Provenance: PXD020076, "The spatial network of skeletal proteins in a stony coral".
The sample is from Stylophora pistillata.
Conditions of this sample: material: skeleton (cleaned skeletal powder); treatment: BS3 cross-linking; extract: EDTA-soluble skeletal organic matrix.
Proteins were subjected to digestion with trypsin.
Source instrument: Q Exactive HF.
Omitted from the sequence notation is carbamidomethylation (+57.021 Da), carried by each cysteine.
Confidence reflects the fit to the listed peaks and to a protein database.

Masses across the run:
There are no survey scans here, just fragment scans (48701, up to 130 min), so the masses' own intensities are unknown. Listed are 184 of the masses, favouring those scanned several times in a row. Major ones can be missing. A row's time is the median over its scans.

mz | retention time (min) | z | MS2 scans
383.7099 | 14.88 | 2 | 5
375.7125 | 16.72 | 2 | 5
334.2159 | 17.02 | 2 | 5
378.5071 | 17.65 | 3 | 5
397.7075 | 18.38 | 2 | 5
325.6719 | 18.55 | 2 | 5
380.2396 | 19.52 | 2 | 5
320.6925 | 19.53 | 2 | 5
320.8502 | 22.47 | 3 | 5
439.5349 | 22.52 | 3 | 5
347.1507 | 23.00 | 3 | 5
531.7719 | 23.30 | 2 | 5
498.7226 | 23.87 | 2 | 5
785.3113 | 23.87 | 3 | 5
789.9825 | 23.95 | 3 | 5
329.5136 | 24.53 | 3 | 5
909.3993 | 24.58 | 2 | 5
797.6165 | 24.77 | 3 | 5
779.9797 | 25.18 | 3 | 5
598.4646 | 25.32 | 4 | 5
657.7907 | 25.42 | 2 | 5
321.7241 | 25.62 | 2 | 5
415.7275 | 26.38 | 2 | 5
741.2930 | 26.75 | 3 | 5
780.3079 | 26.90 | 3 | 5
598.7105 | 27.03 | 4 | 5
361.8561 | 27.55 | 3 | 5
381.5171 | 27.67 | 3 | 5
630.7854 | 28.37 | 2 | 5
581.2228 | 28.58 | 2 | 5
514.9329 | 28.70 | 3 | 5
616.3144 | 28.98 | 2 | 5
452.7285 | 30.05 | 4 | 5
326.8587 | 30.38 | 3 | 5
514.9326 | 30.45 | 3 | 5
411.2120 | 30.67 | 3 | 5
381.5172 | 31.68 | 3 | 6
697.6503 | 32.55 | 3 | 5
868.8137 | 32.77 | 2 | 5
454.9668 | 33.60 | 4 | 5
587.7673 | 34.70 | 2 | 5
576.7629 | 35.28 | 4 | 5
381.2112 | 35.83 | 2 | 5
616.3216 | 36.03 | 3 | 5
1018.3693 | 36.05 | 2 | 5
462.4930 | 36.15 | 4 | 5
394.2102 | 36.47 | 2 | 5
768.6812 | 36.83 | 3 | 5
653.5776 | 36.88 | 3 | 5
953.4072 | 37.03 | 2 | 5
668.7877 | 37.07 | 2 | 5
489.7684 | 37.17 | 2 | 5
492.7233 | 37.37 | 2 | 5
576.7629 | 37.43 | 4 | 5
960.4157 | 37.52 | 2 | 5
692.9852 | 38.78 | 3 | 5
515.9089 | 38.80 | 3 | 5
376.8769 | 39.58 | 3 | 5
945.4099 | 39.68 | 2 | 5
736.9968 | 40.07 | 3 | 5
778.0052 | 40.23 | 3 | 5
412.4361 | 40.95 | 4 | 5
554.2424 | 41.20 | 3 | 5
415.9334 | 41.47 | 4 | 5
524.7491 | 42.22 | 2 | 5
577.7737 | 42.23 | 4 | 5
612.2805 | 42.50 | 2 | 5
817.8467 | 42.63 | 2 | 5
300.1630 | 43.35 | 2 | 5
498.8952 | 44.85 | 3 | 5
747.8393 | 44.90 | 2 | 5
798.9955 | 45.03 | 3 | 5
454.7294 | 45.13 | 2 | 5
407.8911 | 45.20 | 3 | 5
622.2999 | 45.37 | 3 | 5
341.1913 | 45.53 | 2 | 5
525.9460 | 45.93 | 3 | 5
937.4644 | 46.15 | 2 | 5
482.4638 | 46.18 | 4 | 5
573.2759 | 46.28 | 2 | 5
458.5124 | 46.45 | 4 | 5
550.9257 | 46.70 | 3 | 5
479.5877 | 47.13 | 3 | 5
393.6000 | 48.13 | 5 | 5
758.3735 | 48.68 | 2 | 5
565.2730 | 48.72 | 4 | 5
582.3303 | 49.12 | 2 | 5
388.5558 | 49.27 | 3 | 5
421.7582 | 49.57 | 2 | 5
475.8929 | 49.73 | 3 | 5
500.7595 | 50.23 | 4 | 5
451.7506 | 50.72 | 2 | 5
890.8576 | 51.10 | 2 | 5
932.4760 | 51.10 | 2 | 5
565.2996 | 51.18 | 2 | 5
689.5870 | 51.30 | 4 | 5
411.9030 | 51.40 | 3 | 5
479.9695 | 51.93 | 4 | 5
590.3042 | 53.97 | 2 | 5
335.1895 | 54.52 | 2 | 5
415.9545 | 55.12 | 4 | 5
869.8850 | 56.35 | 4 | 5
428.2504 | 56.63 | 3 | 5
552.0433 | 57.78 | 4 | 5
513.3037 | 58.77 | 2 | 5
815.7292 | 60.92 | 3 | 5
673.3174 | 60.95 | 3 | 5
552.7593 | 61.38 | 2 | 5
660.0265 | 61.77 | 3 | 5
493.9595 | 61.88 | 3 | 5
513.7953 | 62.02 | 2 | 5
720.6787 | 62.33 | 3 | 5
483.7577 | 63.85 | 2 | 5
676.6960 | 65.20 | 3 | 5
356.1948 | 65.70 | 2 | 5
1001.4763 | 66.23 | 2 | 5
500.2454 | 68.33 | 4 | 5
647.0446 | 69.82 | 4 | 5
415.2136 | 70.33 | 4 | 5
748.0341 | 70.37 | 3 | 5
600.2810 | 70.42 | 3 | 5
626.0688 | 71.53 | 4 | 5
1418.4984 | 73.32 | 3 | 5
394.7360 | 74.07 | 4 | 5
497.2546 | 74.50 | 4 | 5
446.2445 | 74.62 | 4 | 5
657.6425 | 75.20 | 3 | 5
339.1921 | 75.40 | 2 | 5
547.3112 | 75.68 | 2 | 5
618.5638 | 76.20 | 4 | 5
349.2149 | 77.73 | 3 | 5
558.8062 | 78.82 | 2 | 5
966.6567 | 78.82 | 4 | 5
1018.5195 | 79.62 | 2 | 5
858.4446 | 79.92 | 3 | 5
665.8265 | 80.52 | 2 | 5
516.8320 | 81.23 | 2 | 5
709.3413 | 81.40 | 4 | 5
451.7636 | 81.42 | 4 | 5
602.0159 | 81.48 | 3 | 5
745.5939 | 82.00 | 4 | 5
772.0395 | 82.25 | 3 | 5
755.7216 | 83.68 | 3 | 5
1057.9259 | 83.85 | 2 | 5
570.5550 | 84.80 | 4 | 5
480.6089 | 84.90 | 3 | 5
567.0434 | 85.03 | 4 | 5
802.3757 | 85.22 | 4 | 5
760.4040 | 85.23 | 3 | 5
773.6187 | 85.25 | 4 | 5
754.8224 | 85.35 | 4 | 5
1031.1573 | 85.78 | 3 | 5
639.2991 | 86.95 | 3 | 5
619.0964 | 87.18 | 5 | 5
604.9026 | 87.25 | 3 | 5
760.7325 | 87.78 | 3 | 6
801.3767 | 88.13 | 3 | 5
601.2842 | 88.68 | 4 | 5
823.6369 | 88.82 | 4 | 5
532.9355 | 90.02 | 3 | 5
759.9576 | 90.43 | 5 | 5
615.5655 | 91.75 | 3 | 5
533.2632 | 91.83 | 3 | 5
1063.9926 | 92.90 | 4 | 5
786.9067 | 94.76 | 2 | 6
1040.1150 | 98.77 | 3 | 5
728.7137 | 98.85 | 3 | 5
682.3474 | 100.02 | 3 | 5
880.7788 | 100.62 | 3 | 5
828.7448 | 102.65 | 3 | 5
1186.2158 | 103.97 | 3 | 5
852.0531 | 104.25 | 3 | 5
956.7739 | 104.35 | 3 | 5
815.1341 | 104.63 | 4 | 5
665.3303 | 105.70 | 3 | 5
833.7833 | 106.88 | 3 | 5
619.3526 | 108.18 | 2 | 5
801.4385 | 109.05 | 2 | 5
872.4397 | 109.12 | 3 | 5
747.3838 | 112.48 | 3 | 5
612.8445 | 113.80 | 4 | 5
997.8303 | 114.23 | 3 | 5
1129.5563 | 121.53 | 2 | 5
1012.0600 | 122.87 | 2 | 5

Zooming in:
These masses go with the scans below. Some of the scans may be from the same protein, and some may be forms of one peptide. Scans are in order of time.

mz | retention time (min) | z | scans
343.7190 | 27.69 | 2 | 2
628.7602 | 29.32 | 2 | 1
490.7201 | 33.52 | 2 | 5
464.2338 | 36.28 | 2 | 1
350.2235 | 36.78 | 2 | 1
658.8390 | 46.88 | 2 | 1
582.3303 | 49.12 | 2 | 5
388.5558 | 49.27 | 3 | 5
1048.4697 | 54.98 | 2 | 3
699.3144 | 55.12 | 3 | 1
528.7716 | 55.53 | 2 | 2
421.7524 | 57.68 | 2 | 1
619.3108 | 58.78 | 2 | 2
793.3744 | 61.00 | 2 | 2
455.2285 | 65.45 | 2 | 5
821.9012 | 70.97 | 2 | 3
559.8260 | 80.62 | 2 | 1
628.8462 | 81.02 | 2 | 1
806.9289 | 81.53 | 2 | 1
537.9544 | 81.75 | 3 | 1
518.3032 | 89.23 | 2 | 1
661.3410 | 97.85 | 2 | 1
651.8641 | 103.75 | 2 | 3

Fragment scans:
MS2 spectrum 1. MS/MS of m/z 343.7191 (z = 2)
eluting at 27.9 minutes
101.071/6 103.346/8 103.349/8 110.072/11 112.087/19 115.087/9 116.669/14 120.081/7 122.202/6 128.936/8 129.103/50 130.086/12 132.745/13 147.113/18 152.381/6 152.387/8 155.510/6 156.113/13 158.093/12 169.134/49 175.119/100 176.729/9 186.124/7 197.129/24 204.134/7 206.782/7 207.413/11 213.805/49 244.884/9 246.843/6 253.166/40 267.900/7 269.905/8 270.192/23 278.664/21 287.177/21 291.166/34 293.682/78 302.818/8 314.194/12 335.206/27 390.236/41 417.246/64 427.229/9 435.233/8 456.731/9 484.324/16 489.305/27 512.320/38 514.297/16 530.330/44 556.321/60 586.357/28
Top candidate: VPVVSGK with an M+1 precursor
Est. probability: 99%
Other contenders: none close
Fragment annotation:
147.113,y1
204.134,y2
291.166,y3
390.236,y4
489.305,y5
586.357,y6
293.682,y6 2+
197.129,b2
129.103,y1-H2O
130.086,y1-NH3
186.124,y2-H2O
169.134,a2

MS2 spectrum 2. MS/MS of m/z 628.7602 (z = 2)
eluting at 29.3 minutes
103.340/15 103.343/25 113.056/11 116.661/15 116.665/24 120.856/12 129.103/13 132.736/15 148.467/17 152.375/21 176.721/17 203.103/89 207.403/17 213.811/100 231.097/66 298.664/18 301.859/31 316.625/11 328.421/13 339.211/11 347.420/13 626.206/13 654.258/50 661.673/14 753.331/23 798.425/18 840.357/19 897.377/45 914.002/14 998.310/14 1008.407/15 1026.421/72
Top candidate: TEEGSVSECMK
Est. probability: 99%
Other contenders: none close
Fragment annotation:
654.258,y5
753.331,y6
840.357,y7
897.377,y8
1026.421,y9
231.097,b2
129.103,y1-H2O
1008.407,y9-H2O
203.103,a2

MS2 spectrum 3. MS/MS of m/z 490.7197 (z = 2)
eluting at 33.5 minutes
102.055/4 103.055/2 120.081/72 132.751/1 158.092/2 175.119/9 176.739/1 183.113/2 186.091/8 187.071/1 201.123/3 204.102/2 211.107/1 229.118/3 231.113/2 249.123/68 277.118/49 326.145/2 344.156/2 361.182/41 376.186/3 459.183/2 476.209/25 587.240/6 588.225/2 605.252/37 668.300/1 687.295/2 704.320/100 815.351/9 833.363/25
Top candidate: FEVEDADR
Est. probability: 99%
Other contenders: none close
Fragment annotation:
175.119,y1
361.182,y3
476.209,y4
605.252,y5
704.320,y6
833.363,y7
277.118,b2
376.186,b3
158.092,y1-NH3
344.156,y3-NH3
459.183,y4-NH3
587.240,y5-H2O
588.225,y5-NH3
687.295,y6-NH3
815.351,y7-H2O
249.123,a2
187.071,internal-DA
201.123,internal-EV-CO
211.107,internal-EV-H2O
229.118,internal-EV
102.055,immonium E
120.081,immonium F

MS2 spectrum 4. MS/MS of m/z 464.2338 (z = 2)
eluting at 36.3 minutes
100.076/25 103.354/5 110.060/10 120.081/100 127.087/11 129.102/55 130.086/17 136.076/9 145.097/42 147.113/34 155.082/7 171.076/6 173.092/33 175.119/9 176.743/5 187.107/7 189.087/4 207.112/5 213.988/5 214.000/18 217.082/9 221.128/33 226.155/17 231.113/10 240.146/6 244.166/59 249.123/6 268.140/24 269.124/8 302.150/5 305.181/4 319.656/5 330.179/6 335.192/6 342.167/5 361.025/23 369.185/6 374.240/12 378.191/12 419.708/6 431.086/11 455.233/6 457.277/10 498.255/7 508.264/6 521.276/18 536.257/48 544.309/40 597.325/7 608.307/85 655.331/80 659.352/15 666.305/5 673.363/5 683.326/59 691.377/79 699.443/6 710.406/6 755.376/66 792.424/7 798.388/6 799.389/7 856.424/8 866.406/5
Top candidate: ATFSM(ox)GGIK
Est. probability: 99%
Other contenders: none close
Fragment annotation:
147.113,y1
374.240,y4
521.276,y5
608.307,y6
755.376,y7
378.191,y7 2+
856.424,y8
173.092,b2
129.102,y1-H2O
130.086,y1-NH3
457.277,y5-CH4SO
544.309,y6-CH4SO
691.377,y7-CH4SO
369.185,y7-H2O 2+
792.424,y8-CH4SO
419.708,y8-H2O 2+
155.082,b2-H2O
302.150,b3-H2O
145.097,a2
455.233,precursor-H2O 2+
120.081,immonium F

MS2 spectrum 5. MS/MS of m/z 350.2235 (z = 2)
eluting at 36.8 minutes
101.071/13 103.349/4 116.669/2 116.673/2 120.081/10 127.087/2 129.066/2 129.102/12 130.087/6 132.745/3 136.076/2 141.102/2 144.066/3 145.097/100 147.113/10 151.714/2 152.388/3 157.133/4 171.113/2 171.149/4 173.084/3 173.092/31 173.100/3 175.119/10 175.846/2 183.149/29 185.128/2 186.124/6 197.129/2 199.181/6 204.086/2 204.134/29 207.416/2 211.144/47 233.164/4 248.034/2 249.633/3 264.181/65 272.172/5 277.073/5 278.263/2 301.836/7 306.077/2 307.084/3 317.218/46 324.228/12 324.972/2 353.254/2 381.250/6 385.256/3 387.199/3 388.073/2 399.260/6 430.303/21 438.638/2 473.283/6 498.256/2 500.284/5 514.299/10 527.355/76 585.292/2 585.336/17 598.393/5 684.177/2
Top candidate: TAPLIGK
Est. probability: 98%
Other contenders: none close
Fragment annotation:
147.113,y1
204.134,y2
317.218,y3
430.303,y4
527.355,y5
264.181,y5 2+
598.393,y6
173.092,b2
129.102,y1-H2O
130.087,y1-NH3
186.124,y2-H2O
145.097,a2
171.113,internal-IG
183.149,internal-PL-CO
211.144,internal-PL
324.228,internal-PLI
381.250,internal-PLIG

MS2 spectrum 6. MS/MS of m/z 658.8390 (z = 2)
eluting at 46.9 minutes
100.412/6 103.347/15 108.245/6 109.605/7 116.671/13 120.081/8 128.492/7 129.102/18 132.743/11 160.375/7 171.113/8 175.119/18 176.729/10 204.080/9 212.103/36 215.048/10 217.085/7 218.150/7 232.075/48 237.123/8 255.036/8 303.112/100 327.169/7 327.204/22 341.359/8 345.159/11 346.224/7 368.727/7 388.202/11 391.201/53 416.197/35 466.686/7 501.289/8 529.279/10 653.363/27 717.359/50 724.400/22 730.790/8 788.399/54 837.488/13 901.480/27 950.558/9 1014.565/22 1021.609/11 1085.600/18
Top candidate: ACALIAPTQPM(ox)K
Est. probability: 99%
Other contenders: none close
Fragment annotation:
391.201,y3
717.359,y6
788.399,y7
901.480,y8
1014.565,y9
1085.600,y10
232.075,b2
303.112,b3
416.197,b4
529.279,b5
129.102,y1-H2O
327.204,y3-CH4SO
653.363,y6-CH4SO
724.400,y7-CH4SO
837.488,y8-CH4SO
1021.609,y10-CH4SO
204.080,a2
388.202,a4
501.289,a5
327.169,internal-PTQ
345.159,internal-CAL

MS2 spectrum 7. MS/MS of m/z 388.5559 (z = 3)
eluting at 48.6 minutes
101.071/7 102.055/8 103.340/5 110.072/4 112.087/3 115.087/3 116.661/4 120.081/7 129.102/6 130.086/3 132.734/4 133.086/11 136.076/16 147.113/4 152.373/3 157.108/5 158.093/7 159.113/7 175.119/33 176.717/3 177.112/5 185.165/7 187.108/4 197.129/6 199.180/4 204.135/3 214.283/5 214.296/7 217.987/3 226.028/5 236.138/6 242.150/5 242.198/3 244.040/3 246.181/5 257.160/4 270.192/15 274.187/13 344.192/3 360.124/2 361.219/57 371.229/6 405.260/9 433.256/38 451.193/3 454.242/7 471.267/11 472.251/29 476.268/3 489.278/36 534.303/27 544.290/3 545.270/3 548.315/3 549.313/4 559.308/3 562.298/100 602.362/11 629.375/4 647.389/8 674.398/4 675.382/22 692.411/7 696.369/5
Top candidate: RIYELQSVR
Est. probability: 90%
Other contenders: none close
Fragment annotation:
175.119,y1
274.187,y2
361.219,y3
489.278,y4
602.362,y5
270.192,b2
433.256,b3
562.298,b4
675.382,b5
157.108,y1-H2O
158.093,y1-NH3
257.160,y2-NH3
344.192,y3-NH3
471.267,y4-H2O
472.251,y4-NH3
236.138,y4-H2O 2+
544.290,b4-H2O
545.270,b4-NH3
242.198,a2
405.260,a3
534.303,a4
647.389,a5
159.113,internal-SV-CO
187.108,internal-SV
242.150,internal-LQ
101.071,immonium Q
102.055,immonium E
112.087,immonium R-NH3
136.076,immonium Y

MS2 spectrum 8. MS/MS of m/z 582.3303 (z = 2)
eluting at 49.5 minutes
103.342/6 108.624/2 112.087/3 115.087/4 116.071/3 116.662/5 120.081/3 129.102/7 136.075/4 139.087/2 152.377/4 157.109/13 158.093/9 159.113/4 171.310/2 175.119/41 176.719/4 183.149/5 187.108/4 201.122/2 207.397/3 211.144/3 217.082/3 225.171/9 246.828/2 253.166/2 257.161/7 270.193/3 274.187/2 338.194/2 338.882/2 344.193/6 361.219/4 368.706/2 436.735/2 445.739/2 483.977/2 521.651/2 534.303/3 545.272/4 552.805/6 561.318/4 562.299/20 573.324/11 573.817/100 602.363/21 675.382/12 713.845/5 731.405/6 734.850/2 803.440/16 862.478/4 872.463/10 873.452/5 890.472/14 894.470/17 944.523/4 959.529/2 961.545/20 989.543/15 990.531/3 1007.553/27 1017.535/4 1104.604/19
The same neutral mass as scan 7, in a different charge state. Recurring here: that scan's b2, b4, b5, y1, y2, y3 and y5.
Top candidate: RIYELQSVR
Est. probability: 90%
Other contenders: none close
Fragment annotation:
175.119,y1
274.187,y2
361.219,y3
602.363,y5
731.405,y6
894.470,y7
1007.553,y8
270.193,b2
562.299,b4
675.382,b5
338.194,b5 2+
803.440,b6
890.472,b7
445.739,b7 2+
989.543,b8
157.109,y1-H2O
158.093,y1-NH3
257.161,y2-NH3
344.193,y3-NH3
990.531,y8-NH3
253.166,b2-NH3
545.272,b4-NH3
872.463,b7-H2O
873.452,b7-NH3
436.735,b7-H2O 2+
534.303,a4
862.478,a7
961.545,a8
573.324,precursor-H2O 2+
573.817,precursor-NH3 2+
159.113,internal-SV-CO
187.108,internal-SV
112.087,immonium R-NH3
136.075,immonium Y

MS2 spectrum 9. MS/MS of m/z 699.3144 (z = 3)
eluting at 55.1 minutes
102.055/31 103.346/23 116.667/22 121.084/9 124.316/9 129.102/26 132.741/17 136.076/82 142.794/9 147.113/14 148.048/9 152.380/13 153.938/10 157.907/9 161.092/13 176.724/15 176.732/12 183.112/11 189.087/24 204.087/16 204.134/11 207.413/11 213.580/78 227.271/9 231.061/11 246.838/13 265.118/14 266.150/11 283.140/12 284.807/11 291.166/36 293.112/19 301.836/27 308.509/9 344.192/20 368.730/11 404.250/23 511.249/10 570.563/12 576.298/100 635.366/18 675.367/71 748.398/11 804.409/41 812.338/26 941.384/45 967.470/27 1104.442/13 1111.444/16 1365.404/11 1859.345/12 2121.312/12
Top candidate: TSPPAGTGTDDEYEVGDLSGK
Est. probability: 99%
Other contenders: none close
Fragment annotation:
147.113,y1
204.134,y2
291.166,y3
404.250,y4
576.298,y6
675.367,y7
804.409,y8
967.470,y9
189.087,b2
511.249,b6
129.102,y1-H2O
1111.444,b12-H2O
161.092,a2
231.061,internal-DD
265.118,internal-EY-CO
266.150,internal-PPA
293.112,internal-EY
102.055,immonium E
136.076,immonium Y

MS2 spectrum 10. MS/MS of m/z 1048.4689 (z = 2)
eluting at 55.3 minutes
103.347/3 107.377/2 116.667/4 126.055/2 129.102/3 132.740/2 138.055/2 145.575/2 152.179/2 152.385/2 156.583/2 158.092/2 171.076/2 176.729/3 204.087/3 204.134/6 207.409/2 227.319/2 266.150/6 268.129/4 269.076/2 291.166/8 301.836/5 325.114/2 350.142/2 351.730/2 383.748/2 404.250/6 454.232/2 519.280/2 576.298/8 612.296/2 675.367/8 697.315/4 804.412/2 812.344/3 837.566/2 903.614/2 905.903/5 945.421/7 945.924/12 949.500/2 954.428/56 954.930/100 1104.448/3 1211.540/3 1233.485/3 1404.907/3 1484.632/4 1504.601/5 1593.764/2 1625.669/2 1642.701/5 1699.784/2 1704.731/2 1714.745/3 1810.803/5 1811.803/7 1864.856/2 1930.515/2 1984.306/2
Same neutral mass as scan 9, at another charge and at about the same time. The peaks in common include that scan's y2, y3, y4, y6, y7 and y8.
Top candidate: TSPPAGTGTDDEYEVGDLSGK
Est. probability: 99%
Other contenders: none close
Fragment annotation:
204.134,y2
291.166,y3
404.250,y4
519.280,y5
576.298,y6
675.367,y7
804.412,y8
1211.540,y11
1484.632,y14
1642.701,y16
1810.803,y18
905.903,y18 2+
954.428,y19 2+
454.232,b5
612.296,b7
129.102,y1-H2O
1625.669,y16-NH3
945.421,y19-H2O 2+
945.924,y19-NH3 2+
171.076,b2-H2O
268.129,b3-H2O
266.150,internal-PPA
954.930,y19 2+ 13C
1811.803,y18 13C

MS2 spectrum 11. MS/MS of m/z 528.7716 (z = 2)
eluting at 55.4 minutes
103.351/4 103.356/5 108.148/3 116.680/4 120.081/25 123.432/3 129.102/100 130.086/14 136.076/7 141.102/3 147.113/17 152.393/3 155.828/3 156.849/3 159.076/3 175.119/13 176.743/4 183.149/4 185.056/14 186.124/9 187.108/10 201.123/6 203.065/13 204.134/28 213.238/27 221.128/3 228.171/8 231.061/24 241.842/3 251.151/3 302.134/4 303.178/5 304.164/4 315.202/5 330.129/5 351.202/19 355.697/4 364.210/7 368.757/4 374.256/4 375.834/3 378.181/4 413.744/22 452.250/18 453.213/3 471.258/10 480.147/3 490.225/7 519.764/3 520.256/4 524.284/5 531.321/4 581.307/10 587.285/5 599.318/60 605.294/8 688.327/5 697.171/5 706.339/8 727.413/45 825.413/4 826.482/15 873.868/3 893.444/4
Top candidate: IQDTFTFGK
Est. probability: 75%
Other contenders: anything else [25%]
Fragment annotation:
147.113,y1
204.134,y2
351.202,y3
452.250,y4
599.318,y5
605.294,b5
706.339,b6
129.102,y1-H2O
130.086,y1-NH3
186.124,y2-H2O
187.108,y2-NH3
581.307,y5-H2O
587.285,b5-H2O
688.327,b6-H2O
519.764,precursor-H2O 2+
520.256,precursor-NH3 2+
453.213,internal-FTFG
120.081,immonium F

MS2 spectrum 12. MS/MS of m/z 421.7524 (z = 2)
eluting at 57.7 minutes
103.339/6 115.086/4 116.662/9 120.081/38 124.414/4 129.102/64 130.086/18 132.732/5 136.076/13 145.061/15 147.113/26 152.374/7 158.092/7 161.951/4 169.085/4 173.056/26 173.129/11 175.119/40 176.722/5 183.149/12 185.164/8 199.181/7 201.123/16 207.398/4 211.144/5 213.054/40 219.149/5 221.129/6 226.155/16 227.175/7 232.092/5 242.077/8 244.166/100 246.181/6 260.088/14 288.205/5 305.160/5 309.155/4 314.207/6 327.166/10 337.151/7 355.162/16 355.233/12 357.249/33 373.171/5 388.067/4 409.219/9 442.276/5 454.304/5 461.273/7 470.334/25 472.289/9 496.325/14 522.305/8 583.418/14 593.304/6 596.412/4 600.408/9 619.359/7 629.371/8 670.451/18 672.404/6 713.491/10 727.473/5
Top candidate: DGSLILPK
Est. probability: 99%
Other contenders: none close
Fragment annotation:
147.113,y1
244.166,y2
357.249,y3
470.334,y4
583.418,y5
670.451,y6
727.473,y7
173.056,b2
260.088,b3
373.171,b4
129.102,y1-H2O
130.086,y1-NH3
226.155,y2-H2O
355.233,y7-H2O 2+
242.077,b3-H2O
355.162,b4-H2O
145.061,a2
232.092,a3
173.129,internal-SL-CO
183.149,internal-LP-CO
199.181,internal-LI-CO
201.123,internal-SL
211.144,internal-LP
227.175,internal-LI
314.207,internal-SLI

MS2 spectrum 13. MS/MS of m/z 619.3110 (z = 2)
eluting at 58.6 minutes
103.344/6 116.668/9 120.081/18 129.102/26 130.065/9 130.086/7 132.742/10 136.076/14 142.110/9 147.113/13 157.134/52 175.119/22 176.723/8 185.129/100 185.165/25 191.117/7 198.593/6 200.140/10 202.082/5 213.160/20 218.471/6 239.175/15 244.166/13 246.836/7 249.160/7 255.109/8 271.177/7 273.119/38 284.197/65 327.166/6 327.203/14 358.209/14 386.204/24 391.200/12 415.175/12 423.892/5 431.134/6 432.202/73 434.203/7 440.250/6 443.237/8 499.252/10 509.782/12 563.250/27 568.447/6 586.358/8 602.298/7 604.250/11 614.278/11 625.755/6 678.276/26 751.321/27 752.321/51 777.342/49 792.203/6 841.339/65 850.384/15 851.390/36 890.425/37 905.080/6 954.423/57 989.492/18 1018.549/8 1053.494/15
Top candidate: ALVLYDGDM(ox)PK
Est. probability: 99%
Other contenders: none close
Fragment annotation:
147.113,y1
244.166,y2
391.200,y3
563.250,y5
678.276,y6
841.339,y7
954.423,y8
1053.494,y9
185.129,b2
284.197,b3
129.102,y1-H2O
130.086,y1-NH3
327.203,y3-CH4SO
499.252,y5-CH4SO
614.278,y6-CH4SO
777.342,y7-CH4SO
890.425,y8-CH4SO
989.492,y9-CH4SO
157.134,a2
185.165,internal-LV-CO
213.160,internal-LV
136.076,immonium Y

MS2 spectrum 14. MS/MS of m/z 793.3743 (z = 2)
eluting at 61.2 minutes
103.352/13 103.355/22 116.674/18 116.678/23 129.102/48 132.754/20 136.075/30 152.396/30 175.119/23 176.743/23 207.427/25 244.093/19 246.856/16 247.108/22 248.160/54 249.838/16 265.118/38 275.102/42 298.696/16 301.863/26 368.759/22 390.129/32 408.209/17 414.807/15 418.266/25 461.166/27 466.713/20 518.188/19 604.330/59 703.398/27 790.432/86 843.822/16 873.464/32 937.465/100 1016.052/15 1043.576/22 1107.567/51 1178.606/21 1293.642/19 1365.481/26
Top candidate: EYDAGIM(ox)SVGEGITK
Est. probability: 99%
Other contenders: none close
Fragment annotation:
248.160,y2
418.266,y4
604.330,y6
703.398,y7
790.432,y8
937.465,y9
1107.567,y11
1178.606,y12
1293.642,y13
129.102,y1-H2O
873.464,y9-CH4SO
1043.576,y11-CH4SO
275.102,b2-H2O
390.129,b3-H2O
461.166,b4-H2O
518.188,b5-H2O
265.118,a2
244.093,internal-DAG
136.075,immonium Y

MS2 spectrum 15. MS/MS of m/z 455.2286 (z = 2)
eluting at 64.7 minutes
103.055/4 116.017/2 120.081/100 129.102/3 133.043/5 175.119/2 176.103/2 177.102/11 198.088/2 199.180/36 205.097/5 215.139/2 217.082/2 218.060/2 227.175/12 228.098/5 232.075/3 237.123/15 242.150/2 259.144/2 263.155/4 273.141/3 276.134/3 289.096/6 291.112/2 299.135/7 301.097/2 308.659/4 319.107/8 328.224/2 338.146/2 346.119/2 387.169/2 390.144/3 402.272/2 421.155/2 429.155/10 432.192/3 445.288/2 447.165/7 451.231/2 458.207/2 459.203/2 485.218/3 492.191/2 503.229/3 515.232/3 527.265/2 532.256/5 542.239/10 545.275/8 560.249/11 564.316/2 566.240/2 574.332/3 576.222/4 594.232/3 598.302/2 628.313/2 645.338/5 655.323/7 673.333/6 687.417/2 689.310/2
Top candidate: LITGCAGFA
Est. probability: 85%
Other contenders: anything else [15%]
Fragment annotation:
237.123,y2
227.175,b2
328.224,b3
545.275,b5
673.333,b7
276.134,y3-H2O
527.265,b5-H2O
598.302,b6-H2O
655.323,b7-H2O
199.180,a2
645.338,a7
177.102,internal-GF-CO
205.097,internal-GF
215.139,internal-IT
218.060,internal-GC
232.075,internal-CA
289.096,internal-GCA
301.097,internal-TGC-H2O
319.107,internal-TGC
346.119,internal-GCAG
390.144,internal-TGCA
432.192,internal-ITGC
120.081,immonium F
133.043,immonium C(cam)

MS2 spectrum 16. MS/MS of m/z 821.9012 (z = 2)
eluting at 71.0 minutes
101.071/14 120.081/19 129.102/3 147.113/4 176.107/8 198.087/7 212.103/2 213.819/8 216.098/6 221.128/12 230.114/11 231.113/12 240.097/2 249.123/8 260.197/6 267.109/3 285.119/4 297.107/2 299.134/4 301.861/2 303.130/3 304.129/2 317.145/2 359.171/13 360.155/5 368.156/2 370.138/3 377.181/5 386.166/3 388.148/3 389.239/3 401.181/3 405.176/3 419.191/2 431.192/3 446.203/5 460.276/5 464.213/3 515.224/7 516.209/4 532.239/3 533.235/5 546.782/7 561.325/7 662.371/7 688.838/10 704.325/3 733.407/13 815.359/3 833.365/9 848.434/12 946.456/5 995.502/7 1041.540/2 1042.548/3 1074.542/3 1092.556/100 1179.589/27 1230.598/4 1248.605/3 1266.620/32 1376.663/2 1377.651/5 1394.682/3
Top candidate: FTQSSPFDATTAEIK
Est. probability: 99%
Other contenders: none close
Fragment annotation:
147.113,y1
260.197,y2
389.239,y3
460.276,y4
561.325,y5
662.371,y6
733.407,y7
848.434,y8
995.502,y9
1092.556,y10
546.782,y10 2+
1179.589,y11
1266.620,y12
1394.682,y13
249.123,b2
377.181,b3
464.213,b4
129.102,y1-H2O
1074.542,y10-H2O
1248.605,y12-H2O
1376.663,y13-H2O
1377.651,y13-NH3
688.838,y13-H2O 2+
231.113,b2-H2O
359.171,b3-H2O
360.155,b3-NH3
446.203,b4-H2O
533.235,b5-H2O
221.128,a2
198.087,internal-QS-H2O
212.103,internal-TQ-H2O
216.098,internal-QS
230.114,internal-TQ
285.119,internal-QSS-H2O
299.134,internal-TQS-H2O
303.130,internal-QSS
317.145,internal-TQS
419.191,internal-SSPF
431.192,internal-PFDA
532.239,internal-PFDAT
101.071,immonium Q
120.081,immonium F

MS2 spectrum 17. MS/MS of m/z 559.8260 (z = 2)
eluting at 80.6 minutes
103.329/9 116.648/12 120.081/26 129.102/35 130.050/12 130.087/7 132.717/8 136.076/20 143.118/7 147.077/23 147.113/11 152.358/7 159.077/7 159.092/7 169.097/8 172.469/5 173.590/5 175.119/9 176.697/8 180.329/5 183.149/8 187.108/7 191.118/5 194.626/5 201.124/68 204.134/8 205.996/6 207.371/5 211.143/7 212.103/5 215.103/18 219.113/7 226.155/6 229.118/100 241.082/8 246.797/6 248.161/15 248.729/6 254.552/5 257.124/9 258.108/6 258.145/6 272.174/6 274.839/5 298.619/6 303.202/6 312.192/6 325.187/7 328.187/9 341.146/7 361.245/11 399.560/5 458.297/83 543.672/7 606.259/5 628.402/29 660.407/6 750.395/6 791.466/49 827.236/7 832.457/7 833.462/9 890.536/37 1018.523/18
Top candidate: VEVYGIPLTK
Est. probability: 99%
Other contenders: none close
Fragment annotation:
147.113,y1
248.161,y2
361.245,y3
458.297,y4
628.402,y6
791.466,y7
890.536,y8
229.118,b2
328.187,b3
129.102,y1-H2O
130.087,y1-NH3
201.124,a2
183.149,internal-IP-CO
211.143,internal-IP
312.192,internal-PLT
136.076,immonium Y

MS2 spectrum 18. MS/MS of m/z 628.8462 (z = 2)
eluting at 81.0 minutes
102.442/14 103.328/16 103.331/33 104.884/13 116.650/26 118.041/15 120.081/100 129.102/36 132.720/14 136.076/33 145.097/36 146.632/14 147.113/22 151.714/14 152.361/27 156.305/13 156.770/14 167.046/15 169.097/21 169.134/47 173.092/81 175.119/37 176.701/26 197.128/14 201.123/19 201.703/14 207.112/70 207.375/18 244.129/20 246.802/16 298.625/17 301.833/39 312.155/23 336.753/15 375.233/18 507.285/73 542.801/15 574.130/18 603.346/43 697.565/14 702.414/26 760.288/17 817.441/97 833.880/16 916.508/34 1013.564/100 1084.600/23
Top candidate: TAAPVN(deam)VLDISR
Est. probability: 99%
Other contenders: none close
Fragment annotation:
175.119,y1
375.233,y3
603.346,y5
702.414,y6
817.441,y7
916.508,y8
1013.564,y9
507.285,y9 2+
1084.600,y10
542.801,y10 2+
173.092,b2
244.129,b3
145.097,a2
169.097,internal-AP
169.134,internal-PV-CO
197.128,internal-PV
201.123,internal-IS
312.155,internal-PVN(deam)

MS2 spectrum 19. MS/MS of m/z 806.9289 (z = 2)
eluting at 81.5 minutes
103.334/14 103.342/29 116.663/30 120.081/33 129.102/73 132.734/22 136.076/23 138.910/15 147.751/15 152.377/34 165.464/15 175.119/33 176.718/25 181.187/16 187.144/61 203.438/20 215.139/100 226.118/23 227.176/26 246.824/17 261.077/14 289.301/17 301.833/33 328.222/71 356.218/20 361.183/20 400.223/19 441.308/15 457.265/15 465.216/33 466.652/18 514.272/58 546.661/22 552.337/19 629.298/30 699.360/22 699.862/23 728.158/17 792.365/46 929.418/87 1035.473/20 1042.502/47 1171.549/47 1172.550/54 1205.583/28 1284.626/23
Top candidate: TLLLELHYDNPQR with an M+1 precursor
Est. probability: 99%
Other contenders: none close
Fragment annotation:
175.119,y1
514.272,y4
629.298,y5
792.365,y6
929.418,y7
465.216,y7 2+
1042.502,y8
1171.549,y9
1284.626,y10
699.360,y11 2+
215.139,b2
328.222,b3
441.308,b4
552.337,b5-H2O
187.144,a2
226.118,internal-PQ
227.176,internal-LL
356.218,internal-LLE
136.076,immonium Y
699.862,y11 2+ 13C
1172.550,y9 13C

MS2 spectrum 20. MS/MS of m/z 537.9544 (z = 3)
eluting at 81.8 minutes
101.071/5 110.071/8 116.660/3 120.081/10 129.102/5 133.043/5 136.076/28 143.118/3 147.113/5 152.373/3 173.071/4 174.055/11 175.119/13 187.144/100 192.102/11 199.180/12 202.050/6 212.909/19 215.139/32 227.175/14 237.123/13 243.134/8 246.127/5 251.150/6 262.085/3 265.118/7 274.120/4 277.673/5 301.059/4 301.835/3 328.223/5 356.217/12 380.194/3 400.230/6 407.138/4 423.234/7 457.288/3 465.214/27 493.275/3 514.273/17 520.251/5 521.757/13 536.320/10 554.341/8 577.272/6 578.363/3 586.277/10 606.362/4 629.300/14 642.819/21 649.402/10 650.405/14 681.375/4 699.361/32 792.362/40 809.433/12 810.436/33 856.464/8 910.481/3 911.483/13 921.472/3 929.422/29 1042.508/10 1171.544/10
Top candidate: TLLLELHYDNPQR
Est. probability: 99%
Other contenders: none close
Fragment annotation:
175.119,y1
400.230,y3
514.273,y4
629.300,y5
792.362,y6
929.422,y7
465.214,y7 2+
1042.508,y8
521.757,y8 2+
1171.544,y9
586.277,y9 2+
642.819,y10 2+
699.361,y11 2+
215.139,b2
328.223,b3
577.272,y9-H2O 2+
187.144,a2
199.180,internal-LL-CO
227.175,internal-LL
243.134,internal-LE
251.150,internal-LH
356.217,internal-LLE
380.194,internal-ELH
493.275,internal-LELH
101.071,immonium Q
110.071,immonium H
136.076,immonium Y
Likely interfering peptide: YTCLLTFR (2+, m/z 537.28): b2 265.118, y3 423.234, y4 536.320, y5 649.402, y6 809.433, y7 910.481

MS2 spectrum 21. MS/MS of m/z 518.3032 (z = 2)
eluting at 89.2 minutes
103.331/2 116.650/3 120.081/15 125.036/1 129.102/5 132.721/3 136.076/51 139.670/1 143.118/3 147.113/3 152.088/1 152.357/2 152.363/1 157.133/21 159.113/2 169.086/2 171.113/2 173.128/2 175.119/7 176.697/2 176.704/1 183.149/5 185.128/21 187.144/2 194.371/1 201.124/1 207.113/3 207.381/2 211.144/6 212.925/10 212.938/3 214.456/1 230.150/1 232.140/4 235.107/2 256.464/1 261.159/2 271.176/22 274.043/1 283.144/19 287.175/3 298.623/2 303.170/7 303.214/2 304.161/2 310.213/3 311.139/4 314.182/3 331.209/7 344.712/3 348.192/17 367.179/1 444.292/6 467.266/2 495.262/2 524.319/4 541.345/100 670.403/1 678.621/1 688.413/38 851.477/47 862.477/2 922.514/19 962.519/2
Top candidate: LAYFPIVGR
Est. probability: 99%
Other contenders: none close
Fragment annotation:
175.119,y1
232.140,y2
331.209,y3
444.292,y4
541.345,y5
271.176,y5 2+
688.413,y6
344.712,y6 2+
851.477,y7
922.514,y8
185.128,b2
348.192,b3
495.262,b4
314.182,y3-NH3
524.319,y5-NH3
157.133,a2
467.266,a4
183.149,internal-PI-CO
207.113,internal-AY-CO
211.144,internal-PI
235.107,internal-AY
283.144,internal-YF-CO
310.213,internal-PIV
311.139,internal-YF
120.081,immonium F
136.076,immonium Y

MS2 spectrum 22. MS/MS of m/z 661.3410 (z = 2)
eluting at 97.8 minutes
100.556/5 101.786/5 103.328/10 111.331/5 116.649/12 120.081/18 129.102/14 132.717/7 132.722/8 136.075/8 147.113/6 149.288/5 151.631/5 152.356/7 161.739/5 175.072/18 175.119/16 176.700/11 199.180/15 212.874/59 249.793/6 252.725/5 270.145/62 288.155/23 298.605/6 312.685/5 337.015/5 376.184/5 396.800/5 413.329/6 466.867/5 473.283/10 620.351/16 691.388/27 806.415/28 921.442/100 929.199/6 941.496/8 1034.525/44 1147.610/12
Top candidate: SSLIDDAFNLAR
Est. probability: 99%
Other contenders: none close
Fragment annotation:
175.119,y1
473.283,y4
620.351,y5
691.388,y6
806.415,y7
921.442,y8
1034.525,y9
1147.610,y10
175.072,b2
288.155,b3
270.145,b3-H2O
120.081,immonium F

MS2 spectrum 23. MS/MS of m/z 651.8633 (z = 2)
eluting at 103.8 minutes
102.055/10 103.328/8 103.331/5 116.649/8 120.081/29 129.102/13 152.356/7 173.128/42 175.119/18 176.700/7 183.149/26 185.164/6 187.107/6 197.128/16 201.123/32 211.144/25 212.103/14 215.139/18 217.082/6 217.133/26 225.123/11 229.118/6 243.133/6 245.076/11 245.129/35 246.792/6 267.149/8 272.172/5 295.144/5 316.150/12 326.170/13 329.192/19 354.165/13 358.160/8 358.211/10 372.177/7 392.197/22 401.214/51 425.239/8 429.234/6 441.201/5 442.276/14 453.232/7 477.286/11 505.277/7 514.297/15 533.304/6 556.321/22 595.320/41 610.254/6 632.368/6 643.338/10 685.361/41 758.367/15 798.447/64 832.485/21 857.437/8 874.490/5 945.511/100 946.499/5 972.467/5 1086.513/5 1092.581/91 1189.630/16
Top candidate: LPFFLENLGPR
Est. probability: 75%
Other contenders: IPFFLENLGPR [25%]
These differ only by I and L, which have the same mass.
Fragment annotation for the first candidate:
175.119,y1
272.172,y2
329.192,y3
442.276,y4
556.321,y5
685.361,y6
798.447,y7
945.511,y8
1092.581,y9
1189.630,y10
595.320,y10 2+
211.144,b2
358.211,b3
505.277,b4
183.149,a2
477.286,a4
215.139,internal-LE-CO
217.133,internal-PF-CO
225.123,internal-LE-H2O
243.133,internal-LE
245.129,internal-PF
267.149,internal-FF-CO
295.144,internal-FF
392.197,internal-PFF
102.055,immonium E
120.081,immonium F

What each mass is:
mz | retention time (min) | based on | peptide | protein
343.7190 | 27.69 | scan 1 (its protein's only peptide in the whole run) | VPVVSGK with an M+1 precursor | RECK (rests on one peptide)
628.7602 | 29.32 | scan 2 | TEEGSVSECMK | Putative serine/threonine-protein kinase (A0A2B4RCV4)
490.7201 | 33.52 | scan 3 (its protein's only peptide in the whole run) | FEVEDADR | Tbc1d2b (rests on one peptide)
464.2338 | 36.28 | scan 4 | ATFSM(ox)GGIK | Putative serine/threonine-protein kinase (A0A2B4RCV4)
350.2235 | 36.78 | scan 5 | TAPLIGK | Tll2
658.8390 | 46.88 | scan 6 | ACALIAPTQPM(ox)K | Putative serine/threonine-protein kinase (A0A2B4RCV4)
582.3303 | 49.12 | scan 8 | RIYELQSVR | Thrombospondin-like protein (M1TA62)
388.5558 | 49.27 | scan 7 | RIYELQSVR | Thrombospondin-like protein (M1TA62)
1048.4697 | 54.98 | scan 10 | TSPPAGTGTDDEYEVGDLSGK | Putative serine/threonine-protein kinase (A0A2B4RCV4)
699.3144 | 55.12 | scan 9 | TSPPAGTGTDDEYEVGDLSGK | Putative serine/threonine-protein kinase (A0A2B4RCV4)
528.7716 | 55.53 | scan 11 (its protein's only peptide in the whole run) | IQDTFTFGK (uncertain) | Slc7a9, if the peptide is right (rests on one peptide)
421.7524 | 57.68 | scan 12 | DGSLILPK | Galaxin-like repeats domain-containing protein (A0A2B4S4I5)
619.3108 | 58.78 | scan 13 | ALVLYDGDM(ox)PK | Putative serine/threonine-protein kinase (A0A2B4RCV4)
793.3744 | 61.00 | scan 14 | EYDAGIM(ox)SVGEGITK | Moxd1
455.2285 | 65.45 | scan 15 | LITGCAGFA | Galaxin-like repeats domain-containing protein (A0A2B4S4I5)
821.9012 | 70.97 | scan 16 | FTQSSPFDATTAEIK | Putative serine/threonine-protein kinase (A0A2B4RCV4)
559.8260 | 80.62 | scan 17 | VEVYGIPLTK | NRP1
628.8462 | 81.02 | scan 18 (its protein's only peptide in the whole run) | TAAPVN(deam)VLDISR | Cad96Ca (rests on one peptide)
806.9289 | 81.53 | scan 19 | TLLLELHYDNPQR with an M+1 precursor | Moxd1
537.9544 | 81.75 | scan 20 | TLLLELHYDNPQR | Moxd1
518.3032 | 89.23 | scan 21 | LAYFPIVGR | B4GALNT4
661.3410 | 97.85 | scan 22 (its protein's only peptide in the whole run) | SSLIDDAFNLAR | ENPEP (rests on one peptide)
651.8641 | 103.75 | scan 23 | LPFFLENLGPR (I or L uncertain) | DUF885 domain-containing protein (A0A2B4STB7)

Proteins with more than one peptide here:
- Scans 2, 4, 6, 9, 10, 13 and 16: 6 peptides of Putative serine/threonine-protein kinase (AWC38_SpisGene21655, A0A2B4RCV4). These scans cover residues 615-623, 744-766, 942-956, 1004-1024 and 1290-1300 of its 1384 residues.
- Scans 12 and 15: 2 peptides of Galaxin-like repeats domain-containing protein (AWC38_SpisGene11963, A0A2B4S4I5). These scans cover residues 269-285 of its 285 residues.
- Scans 14, 19 and 20: 2 peptides of DBH-like monooxygenase protein 1 (Moxd1, A0A2B4RED0). These scans cover residues 306-318 and 338-352 of its 604 residues.